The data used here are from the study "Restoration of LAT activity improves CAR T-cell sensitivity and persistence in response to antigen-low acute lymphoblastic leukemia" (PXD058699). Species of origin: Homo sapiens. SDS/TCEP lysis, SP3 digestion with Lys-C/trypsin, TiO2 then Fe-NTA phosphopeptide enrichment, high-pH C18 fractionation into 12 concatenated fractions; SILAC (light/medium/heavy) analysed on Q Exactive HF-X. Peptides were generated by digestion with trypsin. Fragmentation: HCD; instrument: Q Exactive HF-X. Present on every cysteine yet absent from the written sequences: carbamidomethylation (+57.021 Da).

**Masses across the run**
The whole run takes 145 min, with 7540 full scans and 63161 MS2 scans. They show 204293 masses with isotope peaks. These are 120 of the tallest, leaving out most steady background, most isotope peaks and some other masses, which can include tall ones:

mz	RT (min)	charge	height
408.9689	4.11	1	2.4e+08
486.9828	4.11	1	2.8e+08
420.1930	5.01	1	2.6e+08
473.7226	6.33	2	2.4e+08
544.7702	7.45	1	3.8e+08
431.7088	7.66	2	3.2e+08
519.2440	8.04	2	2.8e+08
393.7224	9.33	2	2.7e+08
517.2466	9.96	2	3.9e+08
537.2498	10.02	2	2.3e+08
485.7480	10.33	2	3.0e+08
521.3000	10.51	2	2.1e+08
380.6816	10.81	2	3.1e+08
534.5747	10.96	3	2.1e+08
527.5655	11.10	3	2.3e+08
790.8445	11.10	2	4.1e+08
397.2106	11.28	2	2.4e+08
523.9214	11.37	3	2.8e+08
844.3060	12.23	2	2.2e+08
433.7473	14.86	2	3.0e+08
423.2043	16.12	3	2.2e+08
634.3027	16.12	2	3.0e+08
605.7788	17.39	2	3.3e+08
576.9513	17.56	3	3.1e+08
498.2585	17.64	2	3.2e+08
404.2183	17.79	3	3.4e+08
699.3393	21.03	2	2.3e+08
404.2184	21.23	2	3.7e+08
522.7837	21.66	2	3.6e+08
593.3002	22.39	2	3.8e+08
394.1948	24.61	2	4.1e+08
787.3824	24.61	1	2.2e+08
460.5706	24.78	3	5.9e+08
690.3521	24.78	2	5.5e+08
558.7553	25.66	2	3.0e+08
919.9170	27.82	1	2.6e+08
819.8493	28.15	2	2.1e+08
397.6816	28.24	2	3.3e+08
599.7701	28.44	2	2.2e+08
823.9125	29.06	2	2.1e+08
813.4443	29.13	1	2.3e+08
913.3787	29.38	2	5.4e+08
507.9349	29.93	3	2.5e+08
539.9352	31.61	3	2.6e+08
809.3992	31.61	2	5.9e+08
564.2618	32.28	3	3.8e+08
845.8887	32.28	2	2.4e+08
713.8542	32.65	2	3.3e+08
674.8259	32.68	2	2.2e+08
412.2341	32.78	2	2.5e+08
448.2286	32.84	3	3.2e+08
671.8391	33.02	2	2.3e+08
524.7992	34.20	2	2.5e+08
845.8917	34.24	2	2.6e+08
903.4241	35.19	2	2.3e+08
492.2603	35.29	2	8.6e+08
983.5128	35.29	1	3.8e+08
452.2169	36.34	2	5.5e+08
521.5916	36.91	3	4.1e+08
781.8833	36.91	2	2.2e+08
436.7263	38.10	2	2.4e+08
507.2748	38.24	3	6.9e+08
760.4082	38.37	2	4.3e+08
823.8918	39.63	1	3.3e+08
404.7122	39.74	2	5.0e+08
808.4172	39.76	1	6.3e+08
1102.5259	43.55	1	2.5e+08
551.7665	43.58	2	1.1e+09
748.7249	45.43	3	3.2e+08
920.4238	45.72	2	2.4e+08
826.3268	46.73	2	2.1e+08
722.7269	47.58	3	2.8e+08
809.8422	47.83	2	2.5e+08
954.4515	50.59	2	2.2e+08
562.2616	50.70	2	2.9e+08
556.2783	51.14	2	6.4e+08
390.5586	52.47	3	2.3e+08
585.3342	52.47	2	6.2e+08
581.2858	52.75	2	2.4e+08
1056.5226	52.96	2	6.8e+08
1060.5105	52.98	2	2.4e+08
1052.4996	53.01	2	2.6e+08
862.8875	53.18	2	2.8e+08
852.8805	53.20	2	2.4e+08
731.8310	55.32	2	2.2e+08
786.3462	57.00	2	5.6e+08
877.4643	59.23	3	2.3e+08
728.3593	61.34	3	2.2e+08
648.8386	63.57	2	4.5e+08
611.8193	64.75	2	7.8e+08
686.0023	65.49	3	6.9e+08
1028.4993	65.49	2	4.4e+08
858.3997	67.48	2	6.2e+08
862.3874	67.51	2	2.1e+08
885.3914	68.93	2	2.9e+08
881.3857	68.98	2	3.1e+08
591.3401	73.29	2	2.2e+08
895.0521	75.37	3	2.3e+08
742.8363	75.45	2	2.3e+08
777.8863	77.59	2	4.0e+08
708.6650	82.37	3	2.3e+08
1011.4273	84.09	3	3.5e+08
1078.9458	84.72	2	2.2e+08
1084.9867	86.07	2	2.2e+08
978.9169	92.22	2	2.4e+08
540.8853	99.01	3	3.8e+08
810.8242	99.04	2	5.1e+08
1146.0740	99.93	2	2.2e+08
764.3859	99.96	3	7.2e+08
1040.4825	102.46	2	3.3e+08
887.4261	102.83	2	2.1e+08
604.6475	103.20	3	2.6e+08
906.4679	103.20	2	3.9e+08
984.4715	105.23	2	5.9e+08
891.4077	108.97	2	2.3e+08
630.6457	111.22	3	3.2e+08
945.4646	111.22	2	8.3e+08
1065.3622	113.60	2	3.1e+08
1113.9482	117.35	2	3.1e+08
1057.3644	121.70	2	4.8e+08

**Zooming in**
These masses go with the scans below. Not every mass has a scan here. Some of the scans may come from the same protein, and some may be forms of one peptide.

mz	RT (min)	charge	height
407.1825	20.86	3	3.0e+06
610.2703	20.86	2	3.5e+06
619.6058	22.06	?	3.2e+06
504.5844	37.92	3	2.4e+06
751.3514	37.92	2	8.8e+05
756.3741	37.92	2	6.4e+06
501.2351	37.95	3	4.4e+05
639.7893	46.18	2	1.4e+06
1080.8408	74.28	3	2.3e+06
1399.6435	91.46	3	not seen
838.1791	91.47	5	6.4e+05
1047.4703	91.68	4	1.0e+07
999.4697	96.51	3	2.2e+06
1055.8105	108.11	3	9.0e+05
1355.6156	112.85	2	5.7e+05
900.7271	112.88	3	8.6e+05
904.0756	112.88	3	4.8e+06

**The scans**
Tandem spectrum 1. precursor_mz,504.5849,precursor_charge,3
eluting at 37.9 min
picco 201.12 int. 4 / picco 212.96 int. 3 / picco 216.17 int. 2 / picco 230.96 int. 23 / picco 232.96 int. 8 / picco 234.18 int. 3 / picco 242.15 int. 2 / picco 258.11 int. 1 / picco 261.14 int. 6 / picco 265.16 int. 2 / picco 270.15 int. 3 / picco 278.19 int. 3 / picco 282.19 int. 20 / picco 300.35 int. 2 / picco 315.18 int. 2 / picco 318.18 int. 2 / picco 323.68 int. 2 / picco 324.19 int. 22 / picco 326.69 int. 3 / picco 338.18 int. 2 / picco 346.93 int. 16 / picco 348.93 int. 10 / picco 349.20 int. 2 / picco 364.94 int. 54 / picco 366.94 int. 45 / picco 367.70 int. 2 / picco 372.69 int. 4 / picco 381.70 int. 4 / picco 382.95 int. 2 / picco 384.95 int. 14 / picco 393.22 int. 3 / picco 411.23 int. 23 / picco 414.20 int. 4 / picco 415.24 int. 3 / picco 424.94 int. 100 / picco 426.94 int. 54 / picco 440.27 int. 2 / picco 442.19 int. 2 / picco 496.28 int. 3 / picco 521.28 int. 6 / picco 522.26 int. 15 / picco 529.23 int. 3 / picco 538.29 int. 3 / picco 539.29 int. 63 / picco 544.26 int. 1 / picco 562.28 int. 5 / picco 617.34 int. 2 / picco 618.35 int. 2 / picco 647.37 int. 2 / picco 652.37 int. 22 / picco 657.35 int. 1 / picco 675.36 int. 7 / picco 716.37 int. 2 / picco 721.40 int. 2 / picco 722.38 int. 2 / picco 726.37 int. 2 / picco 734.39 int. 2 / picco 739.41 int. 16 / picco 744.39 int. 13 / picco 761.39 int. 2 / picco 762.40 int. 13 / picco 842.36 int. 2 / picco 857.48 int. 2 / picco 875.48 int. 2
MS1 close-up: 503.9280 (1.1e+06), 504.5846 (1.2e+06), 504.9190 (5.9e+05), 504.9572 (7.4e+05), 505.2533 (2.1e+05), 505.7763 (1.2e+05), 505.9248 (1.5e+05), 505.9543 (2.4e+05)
Suggested sequence: TK(+4)DSGS(ph)ISLQETR(+6)
Conf.: low, 60%
Next best: TK(+4)DS(ph)GSISLQETR(+6) (low, 40%)
The fragments leave the site open.
What each peak is (first sequence):
b2-H2O 216.17
b2 234.18
y4-H2O 2+ 261.14
y2-NH3 265.16
y4 2+ 270.15
y2 282.19
y5-NH3 2+ 318.18
y5 2+ 326.69
b7-H3PO4 2+ 338.18
b3 349.20
b8-H3PO4 2+ 381.70
y3-H2O 393.22
y3 411.23
y4-H2O 521.28
y4-NH3 522.26
y4 539.29
b6-H3PO4 562.28
y5 652.37
b7-H3PO4 675.36
y6-H2O 721.40
y6-NH3 722.38
y6 739.41
b8-H3PO4 762.40
b8-H2O 842.36
b9-H3PO4 875.48

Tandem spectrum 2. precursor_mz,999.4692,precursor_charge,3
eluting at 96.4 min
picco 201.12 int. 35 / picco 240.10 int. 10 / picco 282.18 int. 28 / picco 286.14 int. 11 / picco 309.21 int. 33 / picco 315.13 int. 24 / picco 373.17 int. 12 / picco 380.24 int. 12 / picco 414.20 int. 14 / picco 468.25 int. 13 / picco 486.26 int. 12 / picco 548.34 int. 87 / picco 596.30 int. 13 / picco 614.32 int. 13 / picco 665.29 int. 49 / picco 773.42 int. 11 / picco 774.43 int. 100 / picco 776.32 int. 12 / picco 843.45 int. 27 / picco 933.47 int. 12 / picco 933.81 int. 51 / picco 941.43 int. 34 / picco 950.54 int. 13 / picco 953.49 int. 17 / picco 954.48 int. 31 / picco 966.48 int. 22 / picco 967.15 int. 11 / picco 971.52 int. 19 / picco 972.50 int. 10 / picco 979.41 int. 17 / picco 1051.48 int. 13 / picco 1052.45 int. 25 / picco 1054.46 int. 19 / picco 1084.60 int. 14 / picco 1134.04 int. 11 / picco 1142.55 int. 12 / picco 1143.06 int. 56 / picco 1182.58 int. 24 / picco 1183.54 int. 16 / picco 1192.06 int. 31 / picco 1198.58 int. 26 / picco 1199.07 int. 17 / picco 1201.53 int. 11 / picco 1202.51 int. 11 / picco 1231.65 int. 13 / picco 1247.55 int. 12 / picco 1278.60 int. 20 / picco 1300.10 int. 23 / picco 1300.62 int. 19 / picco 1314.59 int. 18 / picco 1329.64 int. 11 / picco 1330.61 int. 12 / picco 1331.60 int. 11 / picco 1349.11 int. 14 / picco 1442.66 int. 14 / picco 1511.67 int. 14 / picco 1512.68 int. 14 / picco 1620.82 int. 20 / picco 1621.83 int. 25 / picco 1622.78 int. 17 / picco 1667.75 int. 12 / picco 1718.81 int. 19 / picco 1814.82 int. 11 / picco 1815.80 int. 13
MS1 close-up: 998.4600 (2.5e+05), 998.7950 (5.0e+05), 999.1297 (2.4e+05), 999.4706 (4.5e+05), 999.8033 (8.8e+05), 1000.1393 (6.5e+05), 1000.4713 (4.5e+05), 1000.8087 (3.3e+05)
Suggested sequence: LSVGEQPDVTHDPYEFLQS(ph)PEPAASAK(+4)
Conf.: very high, 99%
What each peak is:
b2 201.12
b3-H2O 282.18
internal VGE 286.14
y3 309.21
internal GEQ 315.13
internal SVGE 373.17
y4 380.24
internal VGEQ 414.20
b5-H2O 468.25
b5 486.26
y6 548.34
b6-H2O 596.30
b6 614.32
internal PDVTHD 665.29
y8 774.43
y9-H3PO4 843.45
y9 941.43
y10-H3PO4 971.52
y10-H2O 1051.48
y11-H3PO4 1084.60
y21-H3PO4 2+ 1143.06
y11 1182.58
y21-NH3 2+ 1183.54
y21 2+ 1192.06
y22-NH3 2+ 1247.55
b12 1278.60
y12 1329.64
y24 2+ 1349.11
y15-H3PO4 1620.82
y15-H3PO4 isotope 1621.83
b15 1667.75
y15 1718.81
b16 1814.82
y16-H2O 1815.80

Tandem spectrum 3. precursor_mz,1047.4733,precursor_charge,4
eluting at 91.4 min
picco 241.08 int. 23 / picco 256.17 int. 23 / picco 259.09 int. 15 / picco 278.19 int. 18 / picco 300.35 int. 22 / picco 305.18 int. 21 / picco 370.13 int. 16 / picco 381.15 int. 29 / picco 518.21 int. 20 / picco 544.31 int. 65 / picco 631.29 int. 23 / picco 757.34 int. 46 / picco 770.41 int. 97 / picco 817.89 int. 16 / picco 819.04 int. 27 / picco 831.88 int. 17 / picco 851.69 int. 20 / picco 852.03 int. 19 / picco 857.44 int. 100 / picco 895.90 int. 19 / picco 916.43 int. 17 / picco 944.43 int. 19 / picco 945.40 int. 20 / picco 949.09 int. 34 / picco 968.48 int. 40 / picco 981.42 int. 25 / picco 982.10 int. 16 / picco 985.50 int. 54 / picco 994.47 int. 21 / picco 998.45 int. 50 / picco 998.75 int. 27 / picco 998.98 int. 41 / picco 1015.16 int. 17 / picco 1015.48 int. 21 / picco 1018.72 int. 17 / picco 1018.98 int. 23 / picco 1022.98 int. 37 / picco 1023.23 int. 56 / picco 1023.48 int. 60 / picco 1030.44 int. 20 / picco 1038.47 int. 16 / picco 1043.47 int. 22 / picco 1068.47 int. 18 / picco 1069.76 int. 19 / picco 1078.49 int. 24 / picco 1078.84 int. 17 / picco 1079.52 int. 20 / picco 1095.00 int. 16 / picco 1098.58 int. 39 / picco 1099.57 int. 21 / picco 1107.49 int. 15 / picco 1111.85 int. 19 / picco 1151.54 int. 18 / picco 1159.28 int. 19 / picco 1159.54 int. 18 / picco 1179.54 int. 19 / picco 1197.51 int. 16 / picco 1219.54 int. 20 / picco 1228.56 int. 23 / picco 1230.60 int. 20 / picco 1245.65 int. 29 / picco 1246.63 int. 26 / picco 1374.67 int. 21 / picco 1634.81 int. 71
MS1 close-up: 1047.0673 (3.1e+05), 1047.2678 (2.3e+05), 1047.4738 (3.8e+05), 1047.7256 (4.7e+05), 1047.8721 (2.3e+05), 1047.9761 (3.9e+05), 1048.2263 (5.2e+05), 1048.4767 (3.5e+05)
Suggested sequence: DQHHLGS(ph)PSRLS(ph)VGEQPDVTHDPYEFLQSPEPAASAK
Conf.: low, 55%
Next best: DQHHLGS(ph)PS(ph)RLSVGEQPDVTHDPYEFLQSPEPAASAK (very low, 30%); none of these (very low, 15%)
The fragments leave the site open.
What each peak is (first sequence):
y3 305.18
b3 381.15
b4 518.21
y6 544.31
b5 631.29
b7-H3PO4 757.34
y8 770.41
b15-H3PO4 2+ 831.88
b22 3+ 851.69
y9 857.44
b16-H3PO4 2+ 895.90
b17-H3PO4 2+ 944.43
y10-NH3 968.48
b25 3+ 981.42
y10 985.50
y18 2+ 994.47
y36 4+ 1018.72
y36 4+ isotope 1018.98
precursor-H3PO4 4+ 1022.98
precursor-H3PO4 4+ isotope 1023.23
precursor-H3PO4 4+ 2nd isotope 1023.48
b26 3+ 1030.44
y11 1098.58
y12 1245.65
y15 1634.81

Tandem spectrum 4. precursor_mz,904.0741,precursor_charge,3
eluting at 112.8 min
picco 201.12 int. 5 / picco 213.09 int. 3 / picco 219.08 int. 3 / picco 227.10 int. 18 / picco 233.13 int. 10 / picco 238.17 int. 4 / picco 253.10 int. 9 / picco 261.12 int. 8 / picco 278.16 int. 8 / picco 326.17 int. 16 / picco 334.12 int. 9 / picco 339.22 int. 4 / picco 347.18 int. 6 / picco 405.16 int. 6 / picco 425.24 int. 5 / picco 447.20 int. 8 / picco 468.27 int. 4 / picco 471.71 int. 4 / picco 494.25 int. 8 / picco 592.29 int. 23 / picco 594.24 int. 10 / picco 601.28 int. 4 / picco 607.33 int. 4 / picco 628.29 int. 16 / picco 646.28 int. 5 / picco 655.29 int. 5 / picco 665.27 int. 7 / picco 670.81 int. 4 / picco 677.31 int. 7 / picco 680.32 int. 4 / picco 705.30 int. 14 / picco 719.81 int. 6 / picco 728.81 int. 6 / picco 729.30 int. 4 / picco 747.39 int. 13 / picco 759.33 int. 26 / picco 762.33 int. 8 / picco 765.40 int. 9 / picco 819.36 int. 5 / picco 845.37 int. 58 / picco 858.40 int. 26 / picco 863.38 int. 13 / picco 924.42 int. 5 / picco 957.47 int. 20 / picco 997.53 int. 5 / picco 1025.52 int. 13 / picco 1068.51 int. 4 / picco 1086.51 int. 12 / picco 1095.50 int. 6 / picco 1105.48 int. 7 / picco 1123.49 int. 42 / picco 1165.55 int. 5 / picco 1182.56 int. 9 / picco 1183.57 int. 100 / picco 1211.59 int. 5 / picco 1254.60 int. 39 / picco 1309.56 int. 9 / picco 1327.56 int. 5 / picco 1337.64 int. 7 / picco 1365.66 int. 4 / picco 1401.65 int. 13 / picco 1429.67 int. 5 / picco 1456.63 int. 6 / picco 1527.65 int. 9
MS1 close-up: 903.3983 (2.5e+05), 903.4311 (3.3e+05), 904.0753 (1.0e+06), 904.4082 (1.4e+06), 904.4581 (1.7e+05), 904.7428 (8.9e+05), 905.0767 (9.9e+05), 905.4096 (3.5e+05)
Suggested sequence: R(+6)DS(ph)FIGTPYWM(ox)APEVVMCETSK(+4)
Conf.: very high, 99%
What each peak is:
internal M(ox)A 219.08
internal PE 227.10
internal PY-CO 233.13
y2 238.17
internal PY 261.12
b2 278.16
internal PEV 326.17
internal WM(ox) 334.12
y3 339.22
b3-H3PO4 347.18
internal WM(ox)A 405.16
internal PEVV 425.24
internal PYW 447.20
y4 468.27
b8-H2O 2+ 471.71
b4-H3PO4 494.25
y10 2+ 592.29
internal PYWM(ox) 594.24
b5-H3PO4 607.33
y5 628.29
b10-H2O 2+ 646.28
b10 2+ 655.29
internal PYWM(ox)A 665.27
a5 677.31
b5 705.30
b11-H2O 2+ 719.81
b11 2+ 728.81
y6 759.33
b6 762.33
b7-H3PO4 765.40
b7-H2O 845.37
y7 858.40
b7 863.38
y15 2+ 924.42
y8 957.47
b9-H3PO4 1025.52
y9-H2O 1068.51
y9 1086.51
a9 1095.50
b9-H2O 1105.48
b9 1123.49
y10-H2O 1165.55
y10 1183.57
b10-H3PO4 1211.59
y11 1254.60
b10 1309.56
y12-CH4SO 1337.64
y12 1401.65
b12-H3PO4 1429.67
b11 1456.63
b12 1527.65

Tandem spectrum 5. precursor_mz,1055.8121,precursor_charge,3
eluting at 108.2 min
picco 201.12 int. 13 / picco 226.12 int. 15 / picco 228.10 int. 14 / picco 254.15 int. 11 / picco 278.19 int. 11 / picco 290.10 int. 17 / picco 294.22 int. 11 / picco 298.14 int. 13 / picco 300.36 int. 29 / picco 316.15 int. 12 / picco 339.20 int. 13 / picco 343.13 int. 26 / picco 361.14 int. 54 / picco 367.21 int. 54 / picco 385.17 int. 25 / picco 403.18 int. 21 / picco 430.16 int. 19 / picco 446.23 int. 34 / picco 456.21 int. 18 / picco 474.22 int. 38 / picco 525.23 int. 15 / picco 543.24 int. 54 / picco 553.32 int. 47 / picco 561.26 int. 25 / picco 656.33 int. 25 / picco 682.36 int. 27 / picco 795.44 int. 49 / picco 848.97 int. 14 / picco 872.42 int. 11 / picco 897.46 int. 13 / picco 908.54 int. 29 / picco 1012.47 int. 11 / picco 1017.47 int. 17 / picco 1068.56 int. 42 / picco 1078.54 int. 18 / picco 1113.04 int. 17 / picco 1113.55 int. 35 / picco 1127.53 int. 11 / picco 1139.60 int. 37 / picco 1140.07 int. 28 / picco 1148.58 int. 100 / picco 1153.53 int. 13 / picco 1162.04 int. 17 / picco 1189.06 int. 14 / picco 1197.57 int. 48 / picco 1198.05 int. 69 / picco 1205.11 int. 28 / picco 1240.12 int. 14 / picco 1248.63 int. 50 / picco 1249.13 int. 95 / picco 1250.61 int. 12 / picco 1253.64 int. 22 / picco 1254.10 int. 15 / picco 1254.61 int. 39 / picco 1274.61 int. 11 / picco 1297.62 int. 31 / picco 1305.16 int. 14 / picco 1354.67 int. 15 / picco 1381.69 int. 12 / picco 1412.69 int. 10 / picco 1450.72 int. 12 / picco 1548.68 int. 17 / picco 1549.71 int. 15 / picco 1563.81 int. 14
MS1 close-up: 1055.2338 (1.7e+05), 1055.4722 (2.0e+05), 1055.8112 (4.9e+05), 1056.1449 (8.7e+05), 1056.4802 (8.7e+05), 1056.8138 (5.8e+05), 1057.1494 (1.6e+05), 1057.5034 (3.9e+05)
Suggested sequence: ASSDLSIAS(ph)SEEDK(+4)LS(ph)QNACILESVSEK(+4)
Conf.: high, 90%
What each peak is:
internal LS 201.12
b3-H2O 228.10
internal SSD 290.10
internal SDL-H2O 298.14
internal SDL 316.15
b4-H2O 343.13
b4 361.14
y3 367.21
internal SSDL 403.18
a5 446.23
b5-H2O 456.21
b5 474.22
b6-H2O 543.24
y5 553.32
b6 561.26
b7-H2O 656.33
y6 682.36
y7 795.44
y15 2+ 897.46
y8 908.54
y9 1068.56
y19-H3PO4 2+ 1078.54
y19 2+ 1127.53
y10 1139.60
y20-H3PO4 2+ 1162.04
y21-H3PO4 2+ 1197.57
y11 1253.64
y22-H3PO4 2+ 1254.10
y22-H3PO4 2+ isotope 1254.61
y23-H3PO4 2+ 1297.62
y12 1381.69
y13-H3PO4 1450.72
y13 1548.68
y14-H3PO4 1563.81

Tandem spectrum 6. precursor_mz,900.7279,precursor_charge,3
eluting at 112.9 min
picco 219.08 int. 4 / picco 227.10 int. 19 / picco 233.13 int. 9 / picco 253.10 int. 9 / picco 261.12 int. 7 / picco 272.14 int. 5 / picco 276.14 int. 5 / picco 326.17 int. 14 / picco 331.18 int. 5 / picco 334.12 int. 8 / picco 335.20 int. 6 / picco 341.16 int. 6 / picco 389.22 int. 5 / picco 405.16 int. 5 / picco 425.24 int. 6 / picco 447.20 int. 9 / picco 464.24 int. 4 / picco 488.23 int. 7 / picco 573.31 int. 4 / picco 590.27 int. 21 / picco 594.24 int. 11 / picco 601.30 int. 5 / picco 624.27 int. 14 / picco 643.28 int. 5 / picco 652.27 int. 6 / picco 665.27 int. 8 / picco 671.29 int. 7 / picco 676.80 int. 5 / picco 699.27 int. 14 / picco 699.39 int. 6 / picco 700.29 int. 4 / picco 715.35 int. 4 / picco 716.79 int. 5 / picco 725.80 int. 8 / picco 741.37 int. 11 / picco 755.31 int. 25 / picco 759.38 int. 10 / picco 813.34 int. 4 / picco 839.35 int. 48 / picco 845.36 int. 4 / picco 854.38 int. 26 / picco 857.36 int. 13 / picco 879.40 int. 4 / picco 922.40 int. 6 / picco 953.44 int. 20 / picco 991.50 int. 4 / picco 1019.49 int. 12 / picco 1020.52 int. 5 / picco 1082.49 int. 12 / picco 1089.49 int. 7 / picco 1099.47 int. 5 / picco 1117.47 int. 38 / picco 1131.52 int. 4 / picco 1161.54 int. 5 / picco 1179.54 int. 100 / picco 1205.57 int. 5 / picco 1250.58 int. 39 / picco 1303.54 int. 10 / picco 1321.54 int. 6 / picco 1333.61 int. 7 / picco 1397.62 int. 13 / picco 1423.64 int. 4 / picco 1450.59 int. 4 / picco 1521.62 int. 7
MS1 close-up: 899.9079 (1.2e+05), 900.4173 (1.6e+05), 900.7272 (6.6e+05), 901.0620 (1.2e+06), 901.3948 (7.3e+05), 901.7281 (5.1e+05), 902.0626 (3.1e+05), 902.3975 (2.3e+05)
Suggested sequence: RDS(ph)FIGTPYWM(ox)APEVVMCETSK
Conf.: very high, 98%
What each peak is:
internal M(ox)A 219.08
internal PE 227.10
internal PY-CO 233.13
internal PY 261.12
b2 272.14
internal PEV 326.17
internal WM(ox) 334.12
y3 335.20
b3-H3PO4 341.16
internal WM(ox)A 405.16
internal PEVV 425.24
internal PYW 447.20
y4 464.24
b4-H3PO4 488.23
y10 2+ 590.27
internal PYWM(ox) 594.24
y5 624.27
b10-H2O 2+ 643.28
b10 2+ 652.27
internal PYWM(ox)A 665.27
b11-H3PO4 2+ 676.80
b11-H2O 2+ 716.79
b11 2+ 725.80
y6 755.31
b7-H3PO4 759.38
b7-H2O 839.35
y7 854.38
b7 857.36
y15 2+ 922.40
y8 953.44
b9-H3PO4 1019.49
y9 1082.49
a9 1089.49
b9-H2O 1099.47
b9 1117.47
y19 2+ 1131.52
y10-H2O 1161.54
y10 1179.54
b10-H3PO4 1205.57
y11 1250.58
b10 1303.54
y12-CH4SO 1333.61
y12 1397.62
b12-H3PO4 1423.64
b11 1450.59
b12 1521.62

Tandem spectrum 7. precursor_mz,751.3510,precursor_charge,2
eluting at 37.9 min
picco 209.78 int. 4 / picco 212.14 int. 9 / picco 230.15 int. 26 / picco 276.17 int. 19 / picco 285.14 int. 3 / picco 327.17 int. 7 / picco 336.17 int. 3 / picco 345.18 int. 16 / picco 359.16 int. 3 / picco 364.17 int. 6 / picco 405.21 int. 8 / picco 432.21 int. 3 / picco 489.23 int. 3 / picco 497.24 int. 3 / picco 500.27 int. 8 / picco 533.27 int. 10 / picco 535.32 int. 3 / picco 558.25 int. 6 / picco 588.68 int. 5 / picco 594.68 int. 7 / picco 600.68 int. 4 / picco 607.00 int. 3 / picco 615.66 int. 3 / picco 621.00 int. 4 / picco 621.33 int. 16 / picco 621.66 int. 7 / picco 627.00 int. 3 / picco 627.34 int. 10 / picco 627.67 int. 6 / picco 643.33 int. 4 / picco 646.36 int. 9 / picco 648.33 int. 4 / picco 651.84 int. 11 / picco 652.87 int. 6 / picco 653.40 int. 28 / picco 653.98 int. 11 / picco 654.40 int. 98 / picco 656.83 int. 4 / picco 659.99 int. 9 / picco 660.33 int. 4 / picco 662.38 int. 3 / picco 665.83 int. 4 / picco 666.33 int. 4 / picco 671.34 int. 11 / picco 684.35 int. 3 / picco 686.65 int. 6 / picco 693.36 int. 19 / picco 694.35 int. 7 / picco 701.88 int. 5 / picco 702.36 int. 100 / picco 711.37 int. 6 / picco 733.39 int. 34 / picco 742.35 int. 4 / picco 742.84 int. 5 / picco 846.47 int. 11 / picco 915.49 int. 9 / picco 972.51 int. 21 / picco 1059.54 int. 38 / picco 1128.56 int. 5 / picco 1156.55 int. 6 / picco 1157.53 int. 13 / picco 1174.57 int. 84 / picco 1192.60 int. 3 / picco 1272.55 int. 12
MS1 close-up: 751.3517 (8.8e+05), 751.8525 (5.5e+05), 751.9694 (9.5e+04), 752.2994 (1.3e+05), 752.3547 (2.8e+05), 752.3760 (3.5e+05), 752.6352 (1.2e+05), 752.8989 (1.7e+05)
Suggested sequence: TKDSGS(ph)ISLQETR
Conf.: very high, 99%
What each peak is:
b2-H2O 212.14
b2 230.15
y2 276.17
b3-H2O 327.17
b7-H3PO4 2+ 336.17
b3 345.18
internal QET 359.16
y3 405.21
b4 432.21
b5 489.23
y4 533.27
b6-H3PO4 558.25
y5 646.36
y12-H3PO4 2+ 651.84
b7-H3PO4 671.34
precursor-H3PO4 2+ 702.36
y6 733.39
precursor-H2O 2+ 742.35
precursor-NH3 2+ 742.84
y7 846.47
y8-H3PO4 915.49
y9-H3PO4 972.51
y10-H3PO4 1059.54
b11-H3PO4 1128.56
y10 1157.53
y11-H3PO4 1174.57
y11 1272.55

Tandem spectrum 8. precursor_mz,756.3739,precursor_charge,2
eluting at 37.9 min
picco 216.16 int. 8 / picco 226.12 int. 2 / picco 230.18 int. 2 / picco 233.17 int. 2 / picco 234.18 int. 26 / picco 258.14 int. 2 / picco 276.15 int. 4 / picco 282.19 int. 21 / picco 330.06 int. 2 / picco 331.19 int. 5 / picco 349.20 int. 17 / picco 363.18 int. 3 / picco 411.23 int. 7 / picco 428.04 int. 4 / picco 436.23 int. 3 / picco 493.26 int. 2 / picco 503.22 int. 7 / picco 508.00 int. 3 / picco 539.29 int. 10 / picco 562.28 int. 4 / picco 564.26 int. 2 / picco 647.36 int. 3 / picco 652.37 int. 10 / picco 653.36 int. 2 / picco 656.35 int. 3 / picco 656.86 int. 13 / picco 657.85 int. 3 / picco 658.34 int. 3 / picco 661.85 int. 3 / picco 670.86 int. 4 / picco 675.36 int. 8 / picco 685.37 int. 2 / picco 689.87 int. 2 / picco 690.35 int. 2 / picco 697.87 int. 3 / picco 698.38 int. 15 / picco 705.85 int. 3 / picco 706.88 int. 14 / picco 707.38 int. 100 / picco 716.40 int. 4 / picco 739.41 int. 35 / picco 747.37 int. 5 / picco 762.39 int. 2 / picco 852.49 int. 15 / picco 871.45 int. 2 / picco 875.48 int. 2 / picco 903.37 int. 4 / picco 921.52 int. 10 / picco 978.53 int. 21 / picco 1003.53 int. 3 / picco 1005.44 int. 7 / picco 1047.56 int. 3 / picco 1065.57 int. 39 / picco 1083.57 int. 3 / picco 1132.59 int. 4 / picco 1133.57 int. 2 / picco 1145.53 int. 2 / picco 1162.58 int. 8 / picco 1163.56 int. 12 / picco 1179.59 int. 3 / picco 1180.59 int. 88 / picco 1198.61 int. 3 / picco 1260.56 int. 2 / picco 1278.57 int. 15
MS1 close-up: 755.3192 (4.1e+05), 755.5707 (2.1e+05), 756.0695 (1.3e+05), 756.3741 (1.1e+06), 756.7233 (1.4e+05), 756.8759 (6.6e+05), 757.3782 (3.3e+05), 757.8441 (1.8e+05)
Suggested sequence: TK(+4)DSGS(ph)ISLQETR(+6)
Conf.: very high, 99%
What each peak is:
b2-H2O 216.16
b2 234.18
y2 282.19
b3-H2O 331.19
b3 349.20
y3 411.23
b4 436.23
b5 493.26
y4 539.29
b6-H3PO4 562.28
y5 652.37
y12-H3PO4 2+ 656.86
b7-H3PO4 675.36
y12 2+ 705.85
precursor-H3PO4 2+ 707.38
y6 739.41
precursor-H2O 2+ 747.37
b8-H3PO4 762.39
y7 852.49
b9-H3PO4 875.48
y8-H3PO4 921.52
y9-H3PO4 978.53
b10-H3PO4 1003.53
y10-H3PO4 1065.57
b11-H3PO4 1132.59
y10-H2O 1145.53
y11-H3PO4 1180.59
y11-H2O 1260.56
y11 1278.57

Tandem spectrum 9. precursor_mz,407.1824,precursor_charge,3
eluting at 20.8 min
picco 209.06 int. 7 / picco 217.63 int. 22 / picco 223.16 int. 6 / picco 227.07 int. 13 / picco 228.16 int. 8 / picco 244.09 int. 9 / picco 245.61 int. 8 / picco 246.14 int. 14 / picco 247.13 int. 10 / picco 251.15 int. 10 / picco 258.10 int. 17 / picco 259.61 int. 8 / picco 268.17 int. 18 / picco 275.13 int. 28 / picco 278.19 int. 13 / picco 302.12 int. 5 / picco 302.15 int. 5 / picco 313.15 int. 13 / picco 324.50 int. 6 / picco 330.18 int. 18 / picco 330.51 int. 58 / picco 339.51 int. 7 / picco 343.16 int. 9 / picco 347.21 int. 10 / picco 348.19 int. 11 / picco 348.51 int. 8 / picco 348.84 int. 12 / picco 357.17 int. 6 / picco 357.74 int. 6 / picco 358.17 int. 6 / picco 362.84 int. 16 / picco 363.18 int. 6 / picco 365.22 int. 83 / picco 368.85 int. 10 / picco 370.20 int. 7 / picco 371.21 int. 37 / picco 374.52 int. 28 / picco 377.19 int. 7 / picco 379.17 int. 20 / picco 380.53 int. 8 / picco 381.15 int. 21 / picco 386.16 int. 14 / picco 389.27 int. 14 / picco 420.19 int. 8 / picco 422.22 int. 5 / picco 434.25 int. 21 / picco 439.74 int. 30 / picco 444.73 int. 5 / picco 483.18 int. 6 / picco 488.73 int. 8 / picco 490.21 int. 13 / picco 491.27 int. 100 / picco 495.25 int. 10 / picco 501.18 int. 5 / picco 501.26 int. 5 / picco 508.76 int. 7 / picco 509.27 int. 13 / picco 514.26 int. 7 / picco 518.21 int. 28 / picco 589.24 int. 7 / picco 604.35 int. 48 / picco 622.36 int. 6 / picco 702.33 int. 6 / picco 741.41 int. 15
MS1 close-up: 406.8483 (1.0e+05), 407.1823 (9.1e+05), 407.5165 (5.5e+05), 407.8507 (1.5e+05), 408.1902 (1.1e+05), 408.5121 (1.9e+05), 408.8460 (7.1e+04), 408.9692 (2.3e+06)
Suggested sequence: DQHHLGS(ph)PSR(+6)
Conf.: very high, 99%
What each peak is:
y4-H3PO4 2+ 217.63
internal HL-CO 223.16
b2-NH3 227.07
b2 244.09
y5-H3PO4 2+ 246.14
internal HH-CO 247.13
internal HL 251.15
y4-NH3 2+ 258.10
b4 2+ 259.61
y2 268.17
internal HH 275.13
y3-H2O 347.21
y3 365.22
y7-H3PO4 2+ 371.21
precursor-H3PO4 3+ 374.52
b7-H3PO4 2+ 379.17
b3 381.15
y7 2+ 420.19
y4-H3PO4 434.25
y8-H3PO4 2+ 439.74
y8 2+ 488.73
y5-H3PO4 491.27
b4-NH3 501.18
b4 518.21
y5 589.24
y6-H3PO4 604.35
y6 702.33
y7-H3PO4 741.41

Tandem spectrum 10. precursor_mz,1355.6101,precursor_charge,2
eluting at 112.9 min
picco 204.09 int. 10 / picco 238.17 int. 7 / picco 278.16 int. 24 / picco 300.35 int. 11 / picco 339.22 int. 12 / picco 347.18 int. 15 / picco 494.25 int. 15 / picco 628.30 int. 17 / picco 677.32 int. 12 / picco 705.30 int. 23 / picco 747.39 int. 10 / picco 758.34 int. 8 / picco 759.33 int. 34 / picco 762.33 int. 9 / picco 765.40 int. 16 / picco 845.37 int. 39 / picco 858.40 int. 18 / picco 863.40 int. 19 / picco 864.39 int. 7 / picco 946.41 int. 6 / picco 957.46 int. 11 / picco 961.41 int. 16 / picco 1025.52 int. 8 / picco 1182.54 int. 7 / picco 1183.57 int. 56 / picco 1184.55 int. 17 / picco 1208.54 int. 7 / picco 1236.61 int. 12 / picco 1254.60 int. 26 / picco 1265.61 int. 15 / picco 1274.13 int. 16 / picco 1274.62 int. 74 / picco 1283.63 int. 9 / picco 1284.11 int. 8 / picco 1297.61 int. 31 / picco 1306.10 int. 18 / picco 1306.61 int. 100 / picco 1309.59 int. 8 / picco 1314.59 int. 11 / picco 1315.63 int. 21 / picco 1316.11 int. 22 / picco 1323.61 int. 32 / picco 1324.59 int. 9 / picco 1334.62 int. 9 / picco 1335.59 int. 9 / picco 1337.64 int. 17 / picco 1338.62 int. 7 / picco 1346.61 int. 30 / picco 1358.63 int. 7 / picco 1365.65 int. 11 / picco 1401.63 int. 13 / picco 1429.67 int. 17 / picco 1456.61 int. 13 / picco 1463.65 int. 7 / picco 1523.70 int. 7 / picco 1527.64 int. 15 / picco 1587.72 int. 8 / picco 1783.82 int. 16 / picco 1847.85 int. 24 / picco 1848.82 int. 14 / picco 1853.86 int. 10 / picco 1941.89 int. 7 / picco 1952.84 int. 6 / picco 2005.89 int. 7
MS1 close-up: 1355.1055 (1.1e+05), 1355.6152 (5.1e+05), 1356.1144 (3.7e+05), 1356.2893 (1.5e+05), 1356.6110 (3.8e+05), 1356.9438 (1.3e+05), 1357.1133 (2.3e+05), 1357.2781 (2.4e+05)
The same neutral mass as scan 4, at another charge and at about the same time. Shared peaks include scan 4's y3, y5, y6, y7, y8, y10, y11 and y12.
Suggested sequence: R(+6)DS(ph)FIGTPYWM(ox)APEVVMCETSK(+4)
Conf.: very high, 99%
What each peak is:
y2 238.17
b2 278.16
y3 339.22
b3-H3PO4 347.18
b4-H3PO4 494.25
y5 628.30
a5 677.32
b5 705.30
y6 759.33
b6 762.33
b7-H3PO4 765.40
b7-H2O 845.37
y7 858.40
y8 957.46
b9-H3PO4 1025.52
y10 1183.57
y11-H2O 1236.61
y11 1254.60
precursor-H3PO4 2+ 1306.61
b10 1309.59
precursor-CH4SO 2+ 1323.61
y12-CH4SO 1337.64
precursor-H2O 2+ 1346.61
b11-H3PO4 1358.63
y12 1401.63
b12-H3PO4 1429.67
b11 1456.61
b12-CH4SO 1463.65
b12 1527.64
y13 1587.72
y15 1847.85
y17-CH4SO 1941.89
y17 2005.89

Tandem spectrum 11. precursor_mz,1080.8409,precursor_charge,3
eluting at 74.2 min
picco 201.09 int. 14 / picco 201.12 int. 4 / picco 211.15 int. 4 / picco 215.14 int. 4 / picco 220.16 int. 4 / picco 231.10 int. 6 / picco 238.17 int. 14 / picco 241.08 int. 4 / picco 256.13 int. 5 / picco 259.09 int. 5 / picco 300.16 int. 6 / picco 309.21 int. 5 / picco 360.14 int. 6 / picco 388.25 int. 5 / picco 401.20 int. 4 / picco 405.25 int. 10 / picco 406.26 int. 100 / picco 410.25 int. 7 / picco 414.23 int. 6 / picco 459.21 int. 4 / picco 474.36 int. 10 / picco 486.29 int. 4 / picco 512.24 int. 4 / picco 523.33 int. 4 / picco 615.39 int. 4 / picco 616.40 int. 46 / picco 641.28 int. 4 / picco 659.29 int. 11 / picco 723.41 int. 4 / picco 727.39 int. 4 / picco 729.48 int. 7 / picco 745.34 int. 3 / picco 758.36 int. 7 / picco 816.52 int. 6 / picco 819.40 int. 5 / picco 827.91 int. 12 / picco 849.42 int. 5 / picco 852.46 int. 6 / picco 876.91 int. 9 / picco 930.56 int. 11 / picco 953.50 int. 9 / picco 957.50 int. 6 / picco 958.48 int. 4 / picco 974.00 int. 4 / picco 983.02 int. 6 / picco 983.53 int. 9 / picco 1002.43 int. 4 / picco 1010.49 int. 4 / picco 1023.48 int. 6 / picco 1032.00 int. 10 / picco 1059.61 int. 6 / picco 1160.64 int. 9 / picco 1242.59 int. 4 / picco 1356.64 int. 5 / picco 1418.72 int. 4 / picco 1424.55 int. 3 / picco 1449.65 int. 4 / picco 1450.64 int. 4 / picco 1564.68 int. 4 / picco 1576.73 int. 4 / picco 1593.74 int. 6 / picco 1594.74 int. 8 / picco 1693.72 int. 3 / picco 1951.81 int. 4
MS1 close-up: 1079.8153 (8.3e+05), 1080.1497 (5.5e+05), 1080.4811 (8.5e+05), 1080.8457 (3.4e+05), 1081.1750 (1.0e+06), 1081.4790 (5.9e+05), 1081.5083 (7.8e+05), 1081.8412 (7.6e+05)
Suggested sequence: AEVTEEVEDGK(+4)EEDEEEETENSLPIPASK(+4)
Conf.: very high, 99%
What each peak is:
b2 201.09
internal VT 201.12
internal LP 211.15
y2-H2O 220.16
internal TE 231.10
y2 238.17
internal EE-H2O 241.08
internal PAS 256.13
internal EE 259.09
b3 300.16
y3 309.21
internal TEE 360.14
y4-H2O 388.25
b4 401.20
y4 406.26
internal EVTE 459.21
b5-H2O 512.24
y6 616.40
b6-H2O 641.28
b6 659.29
y7 729.48
b7 758.36
y8 816.52
y9 930.56
b9 1002.43
y10 1059.61
y11 1160.64
y13 1418.72
b13 1449.65
b13 isotope 1450.64
b14 1564.68
y28-NH3 2+ 1576.73
b15 1693.72
b17 1951.81

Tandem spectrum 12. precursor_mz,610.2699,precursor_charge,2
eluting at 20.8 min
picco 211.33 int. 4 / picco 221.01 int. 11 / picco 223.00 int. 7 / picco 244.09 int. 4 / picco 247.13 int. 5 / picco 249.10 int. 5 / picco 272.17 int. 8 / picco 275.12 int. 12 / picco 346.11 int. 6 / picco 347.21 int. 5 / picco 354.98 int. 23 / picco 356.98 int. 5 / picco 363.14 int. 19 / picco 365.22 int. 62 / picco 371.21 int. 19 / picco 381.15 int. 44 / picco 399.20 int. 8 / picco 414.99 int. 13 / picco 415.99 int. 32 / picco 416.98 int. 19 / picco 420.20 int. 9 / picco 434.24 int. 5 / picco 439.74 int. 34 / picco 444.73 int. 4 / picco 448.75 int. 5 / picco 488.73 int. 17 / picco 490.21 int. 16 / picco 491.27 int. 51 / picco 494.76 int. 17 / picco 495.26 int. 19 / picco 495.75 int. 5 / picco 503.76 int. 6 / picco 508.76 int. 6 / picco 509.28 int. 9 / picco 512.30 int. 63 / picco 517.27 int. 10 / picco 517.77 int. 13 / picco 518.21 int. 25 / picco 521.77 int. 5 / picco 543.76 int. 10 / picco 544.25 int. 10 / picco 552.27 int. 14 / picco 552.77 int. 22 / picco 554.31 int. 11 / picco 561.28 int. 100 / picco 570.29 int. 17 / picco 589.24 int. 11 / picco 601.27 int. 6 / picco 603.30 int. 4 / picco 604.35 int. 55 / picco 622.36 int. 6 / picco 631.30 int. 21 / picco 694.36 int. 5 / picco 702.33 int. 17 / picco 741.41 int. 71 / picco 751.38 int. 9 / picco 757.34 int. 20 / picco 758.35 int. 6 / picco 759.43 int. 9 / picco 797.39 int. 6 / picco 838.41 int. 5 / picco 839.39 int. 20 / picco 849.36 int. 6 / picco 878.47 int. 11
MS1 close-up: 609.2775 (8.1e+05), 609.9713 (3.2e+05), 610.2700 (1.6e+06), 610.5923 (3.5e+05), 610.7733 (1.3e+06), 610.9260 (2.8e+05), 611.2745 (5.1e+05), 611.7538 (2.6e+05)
Same neutral mass as scan 9, in a different charge state and at about the same time. The peaks in common include that scan's b2, b3, b4, y3, y5, y6, y7 2+ and y8 2+.
Suggested sequence: DQHHLGS(ph)PSR(+6)
Conf.: very high, 99%
What each peak is:
b2 244.09
internal HH-CO 247.13
internal HH 275.12
y3-H2O 347.21
b3-H2O 363.14
y3 365.22
y7-H3PO4 2+ 371.21
b3 381.15
y7 2+ 420.20
y4-H3PO4 434.24
y8-H3PO4 2+ 439.74
y8 2+ 488.73
y5-H3PO4 491.27
y9-H3PO4 2+ 503.76
b4 518.21
y9-NH3 2+ 544.25
precursor-H3PO4 2+ 561.28
y5 589.24
precursor-H2O 2+ 601.27
a5 603.30
y6-H3PO4 604.35
b5 631.30
y6 702.33
y7-H3PO4 741.41
b7-H3PO4 757.34
y7 839.39
y8-H3PO4 878.47

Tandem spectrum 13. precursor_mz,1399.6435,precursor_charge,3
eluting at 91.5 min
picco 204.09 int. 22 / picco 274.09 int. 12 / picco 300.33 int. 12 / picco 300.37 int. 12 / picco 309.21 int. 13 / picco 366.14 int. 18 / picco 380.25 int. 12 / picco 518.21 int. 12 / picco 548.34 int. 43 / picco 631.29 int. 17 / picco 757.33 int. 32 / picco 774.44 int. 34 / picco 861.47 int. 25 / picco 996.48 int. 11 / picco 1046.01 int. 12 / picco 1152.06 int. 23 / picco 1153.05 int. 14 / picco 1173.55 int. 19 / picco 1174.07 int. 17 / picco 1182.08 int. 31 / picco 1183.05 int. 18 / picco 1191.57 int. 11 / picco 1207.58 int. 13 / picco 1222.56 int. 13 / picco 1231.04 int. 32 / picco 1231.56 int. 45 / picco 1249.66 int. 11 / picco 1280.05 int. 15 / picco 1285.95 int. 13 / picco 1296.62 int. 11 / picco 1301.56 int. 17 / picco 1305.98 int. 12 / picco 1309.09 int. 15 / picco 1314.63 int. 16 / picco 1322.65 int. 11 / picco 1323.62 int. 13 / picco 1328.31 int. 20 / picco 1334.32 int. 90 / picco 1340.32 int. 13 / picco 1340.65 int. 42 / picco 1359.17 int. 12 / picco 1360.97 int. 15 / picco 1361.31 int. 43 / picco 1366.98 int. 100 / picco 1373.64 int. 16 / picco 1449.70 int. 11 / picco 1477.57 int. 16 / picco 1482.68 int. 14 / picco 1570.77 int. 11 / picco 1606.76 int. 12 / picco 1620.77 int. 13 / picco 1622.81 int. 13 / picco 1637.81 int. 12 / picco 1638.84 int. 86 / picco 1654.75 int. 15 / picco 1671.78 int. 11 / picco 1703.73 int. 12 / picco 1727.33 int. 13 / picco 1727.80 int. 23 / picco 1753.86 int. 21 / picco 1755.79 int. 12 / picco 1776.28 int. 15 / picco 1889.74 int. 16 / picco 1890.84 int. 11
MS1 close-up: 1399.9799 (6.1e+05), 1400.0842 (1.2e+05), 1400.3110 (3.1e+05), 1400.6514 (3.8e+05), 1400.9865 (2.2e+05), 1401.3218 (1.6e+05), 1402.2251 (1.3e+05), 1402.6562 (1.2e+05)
Relative to scan 2, the neutral mass is about 1200.52 Da heavier. The peaks in common include scan 2's y3, y4, y6 and y8.
Suggested sequence: DQHHLGS(ph)PSR(+6)LS(ph)VGEQPDVTHDPYEFLQSPEPAASAK(+4)
Conf.: low, 55%
Next best: DQHHLGS(ph)PS(ph)R(+6)LSVGEQPDVTHDPYEFLQSPEPAASAK(+4) (very low, 30%)
The fragments leave the site open.
What each peak is (first sequence):
y3 309.21
y4 380.25
b4 518.21
y6 548.34
b5 631.29
b7-H3PO4 757.33
y8 774.44
y9 861.47
y18 2+ 996.48
y19 2+ 1046.01
y21 2+ 1152.06
b21-H3PO4 2+ 1173.55
y22-NH3 2+ 1207.58
b22-H3PO4 2+ 1231.04
y12 1249.66
b22 2+ 1280.05
precursor-H3PO4 3+ 1366.98
y27-H3PO4 2+ 1449.70
b13-H3PO4 1482.68
y28-H2O 2+ 1570.77
y30-H3PO4 2+ 1622.81
y15 1638.84
y30 2+ 1671.78
b29-NH3 2+ 1703.73
y16 1753.86
b31-H3PO4 2+ 1776.28

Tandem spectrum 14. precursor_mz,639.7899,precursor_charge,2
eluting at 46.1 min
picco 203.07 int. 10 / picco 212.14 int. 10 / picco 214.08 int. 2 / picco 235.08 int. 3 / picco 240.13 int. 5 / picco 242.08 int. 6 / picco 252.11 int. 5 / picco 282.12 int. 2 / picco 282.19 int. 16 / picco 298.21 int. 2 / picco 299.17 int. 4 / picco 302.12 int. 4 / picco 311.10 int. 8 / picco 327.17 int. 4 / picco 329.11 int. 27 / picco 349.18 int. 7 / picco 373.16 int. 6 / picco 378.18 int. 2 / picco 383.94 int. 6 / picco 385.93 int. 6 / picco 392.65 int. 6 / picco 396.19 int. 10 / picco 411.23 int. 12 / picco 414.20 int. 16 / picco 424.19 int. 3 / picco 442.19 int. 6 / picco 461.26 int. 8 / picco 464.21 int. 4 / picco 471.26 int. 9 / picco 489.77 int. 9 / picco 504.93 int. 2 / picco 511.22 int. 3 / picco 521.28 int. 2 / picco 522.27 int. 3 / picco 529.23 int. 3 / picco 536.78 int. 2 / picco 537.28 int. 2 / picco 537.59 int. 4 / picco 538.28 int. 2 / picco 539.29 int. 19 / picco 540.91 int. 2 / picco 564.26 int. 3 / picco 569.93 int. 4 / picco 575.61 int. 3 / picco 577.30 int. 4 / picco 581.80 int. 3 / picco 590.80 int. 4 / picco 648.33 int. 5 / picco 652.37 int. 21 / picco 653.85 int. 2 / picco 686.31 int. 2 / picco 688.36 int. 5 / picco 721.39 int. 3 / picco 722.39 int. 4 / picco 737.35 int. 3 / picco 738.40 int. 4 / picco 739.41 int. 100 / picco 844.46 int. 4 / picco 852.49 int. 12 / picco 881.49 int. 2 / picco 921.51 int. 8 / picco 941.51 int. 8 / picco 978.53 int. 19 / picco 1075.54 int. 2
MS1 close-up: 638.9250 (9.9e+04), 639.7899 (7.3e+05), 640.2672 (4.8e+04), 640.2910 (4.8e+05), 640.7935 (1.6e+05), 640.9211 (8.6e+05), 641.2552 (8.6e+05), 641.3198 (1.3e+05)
Compared with scan 8, the neutral mass is about 233.17 Da lighter. Recurring here: scan 8's y2, y3, y4, y5, y6 and y7. Moved by the same mass: that scan's b4 to 203.07 (b2 here).
Suggested sequence: DSGS(ph)ISLQETR(+6)
Conf.: very high, 99%
What each peak is:
b2 203.07
b3-H2O 242.08
y2 282.19
b4-H3PO4 329.11
y3 411.23
b5-H3PO4 442.19
y8-H3PO4 2+ 461.26
y9-H3PO4 2+ 489.77
y4-H2O 521.28
y4-NH3 522.27
b6-H3PO4 529.23
y4 539.29
precursor-H3PO4 2+ 590.80
y5 652.37
y6-H2O 721.39
y6-NH3 722.39
y6 739.41
y7 852.49
y8-H3PO4 921.51
y9-H3PO4 978.53

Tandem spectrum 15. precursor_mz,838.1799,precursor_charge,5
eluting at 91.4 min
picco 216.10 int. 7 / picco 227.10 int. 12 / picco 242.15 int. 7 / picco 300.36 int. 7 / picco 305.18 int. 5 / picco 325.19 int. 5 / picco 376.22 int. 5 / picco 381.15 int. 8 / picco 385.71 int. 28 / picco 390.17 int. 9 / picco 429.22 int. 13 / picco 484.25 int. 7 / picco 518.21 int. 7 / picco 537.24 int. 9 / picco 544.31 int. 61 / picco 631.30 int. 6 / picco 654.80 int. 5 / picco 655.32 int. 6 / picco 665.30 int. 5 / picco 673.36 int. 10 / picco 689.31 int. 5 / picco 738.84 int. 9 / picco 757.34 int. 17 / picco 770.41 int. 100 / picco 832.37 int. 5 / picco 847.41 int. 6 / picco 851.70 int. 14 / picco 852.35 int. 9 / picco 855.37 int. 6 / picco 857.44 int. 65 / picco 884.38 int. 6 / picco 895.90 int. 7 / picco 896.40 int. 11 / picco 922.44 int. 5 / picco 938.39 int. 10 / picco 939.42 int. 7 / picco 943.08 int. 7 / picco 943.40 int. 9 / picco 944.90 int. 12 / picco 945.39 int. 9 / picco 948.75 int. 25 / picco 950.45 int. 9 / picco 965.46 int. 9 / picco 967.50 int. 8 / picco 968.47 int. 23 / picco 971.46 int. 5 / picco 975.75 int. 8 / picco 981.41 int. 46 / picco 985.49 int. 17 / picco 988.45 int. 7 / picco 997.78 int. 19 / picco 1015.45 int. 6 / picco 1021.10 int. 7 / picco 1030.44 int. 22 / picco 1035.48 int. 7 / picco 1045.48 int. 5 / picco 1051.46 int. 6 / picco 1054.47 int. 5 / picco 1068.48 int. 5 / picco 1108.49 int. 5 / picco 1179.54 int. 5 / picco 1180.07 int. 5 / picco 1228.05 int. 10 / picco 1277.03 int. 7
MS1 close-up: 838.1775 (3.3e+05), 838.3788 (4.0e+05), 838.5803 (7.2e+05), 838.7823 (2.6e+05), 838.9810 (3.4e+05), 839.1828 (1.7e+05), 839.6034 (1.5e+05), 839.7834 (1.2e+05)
Suggested sequence: DQHHLGS(ph)PSRLS(ph)VGEQPDVTHDPYEFLQSPEPAASAK
Conf.: low, 45%
Next best: DQHHLGS(ph)PS(ph)RLSVGEQPDVTHDPYEFLQSPEPAASAK (low, 45%); DQHHLGSPS(ph)RLS(ph)VGEQPDVTHDPYEFLQSPEPAASAK (very low, 5%)
The fragments leave the site open.
What each peak is (first sequence):
a2 216.10
internal PE 227.10
internal LQ 242.15
y3 305.18
y4 376.22
b3 381.15
y8 2+ 385.71
internal PYE 390.17
y9 2+ 429.22
y10-H2O 2+ 484.25
b4 518.21
internal PYEF 537.24
y6 544.31
b5 631.30
b11 2+ 654.80
y7 673.36
b12-H3PO4 2+ 689.31
b13-H3PO4 2+ 738.84
b7-H3PO4 757.34
y8 770.41
b22 3+ 851.70
y9 857.44
b16-H3PO4 2+ 895.90
b16-H3PO4 2+ isotope 896.40
b24 3+ 938.39
b16 2+ 944.90
y10-H2O 967.50
y10-NH3 968.47
b25 3+ 981.41
y10 985.49
b26 3+ 1030.44
b19-H3PO4 2+ 1051.46
b22-H3PO4 2+ 1228.05
b22 2+ 1277.03

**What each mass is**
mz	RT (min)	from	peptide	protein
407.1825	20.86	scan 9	DQHHLGS(ph)PSR(+6)	BRD9
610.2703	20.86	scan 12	DQHHLGS(ph)PSR(+6)	BRD9
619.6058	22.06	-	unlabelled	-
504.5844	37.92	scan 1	TK(+4)DSGS(ph)ISLQETR(+6) (site uncertain)	SLK
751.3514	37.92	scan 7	TKDSGS(ph)ISLQETR	SLK
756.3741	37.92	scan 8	TK(+4)DSGS(ph)ISLQETR(+6)	SLK
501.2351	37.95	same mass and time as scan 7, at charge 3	TKDSGS(ph)ISLQETR	SLK
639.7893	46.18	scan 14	DSGS(ph)ISLQETR(+6)	SLK
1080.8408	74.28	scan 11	AEVTEEVEDGK(+4)EEDEEEETENSLPIPASK(+4)	SLK
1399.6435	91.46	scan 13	DQHHLGS(ph)PSR(+6)LS(ph)VGEQPDVTHDPYEFLQSPEPAASAK(+4) (site uncertain)	BRD9
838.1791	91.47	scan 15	DQHHLGS(ph)PSRLS(ph)VGEQPDVTHDPYEFLQSPEPAASAK (site uncertain)	BRD9
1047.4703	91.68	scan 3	DQHHLGS(ph)PSRLS(ph)VGEQPDVTHDPYEFLQSPEPAASAK (site uncertain)	BRD9
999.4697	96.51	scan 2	LSVGEQPDVTHDPYEFLQS(ph)PEPAASAK(+4)	BRD9
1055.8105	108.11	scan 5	ASSDLSIAS(ph)SEEDK(+4)LS(ph)QNACILESVSEK(+4)	SLK
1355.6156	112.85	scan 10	R(+6)DS(ph)FIGTPYWM(ox)APEVVMCETSK(+4)	SLK
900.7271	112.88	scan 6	RDS(ph)FIGTPYWM(ox)APEVVMCETSK	SLK
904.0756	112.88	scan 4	R(+6)DS(ph)FIGTPYWM(ox)APEVVMCETSK(+4)	SLK

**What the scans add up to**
- Scans 1, 4, 5, 6, 7, 8, 10, 11 and 14: 5 peptides of STE20-like serine/threonine-protein kinase (SLK, Q9H2G2). These scans cover residues 187-208, 309-337, 339-366 and 774-786 of its 1235 residues.
- Scans 2, 3, 9, 12, 13 and 15: 3 peptides of Bromodomain-containing protein 9 (BRD9, Q9H8M2). These scans cover residues 560-596 of its 597 residues.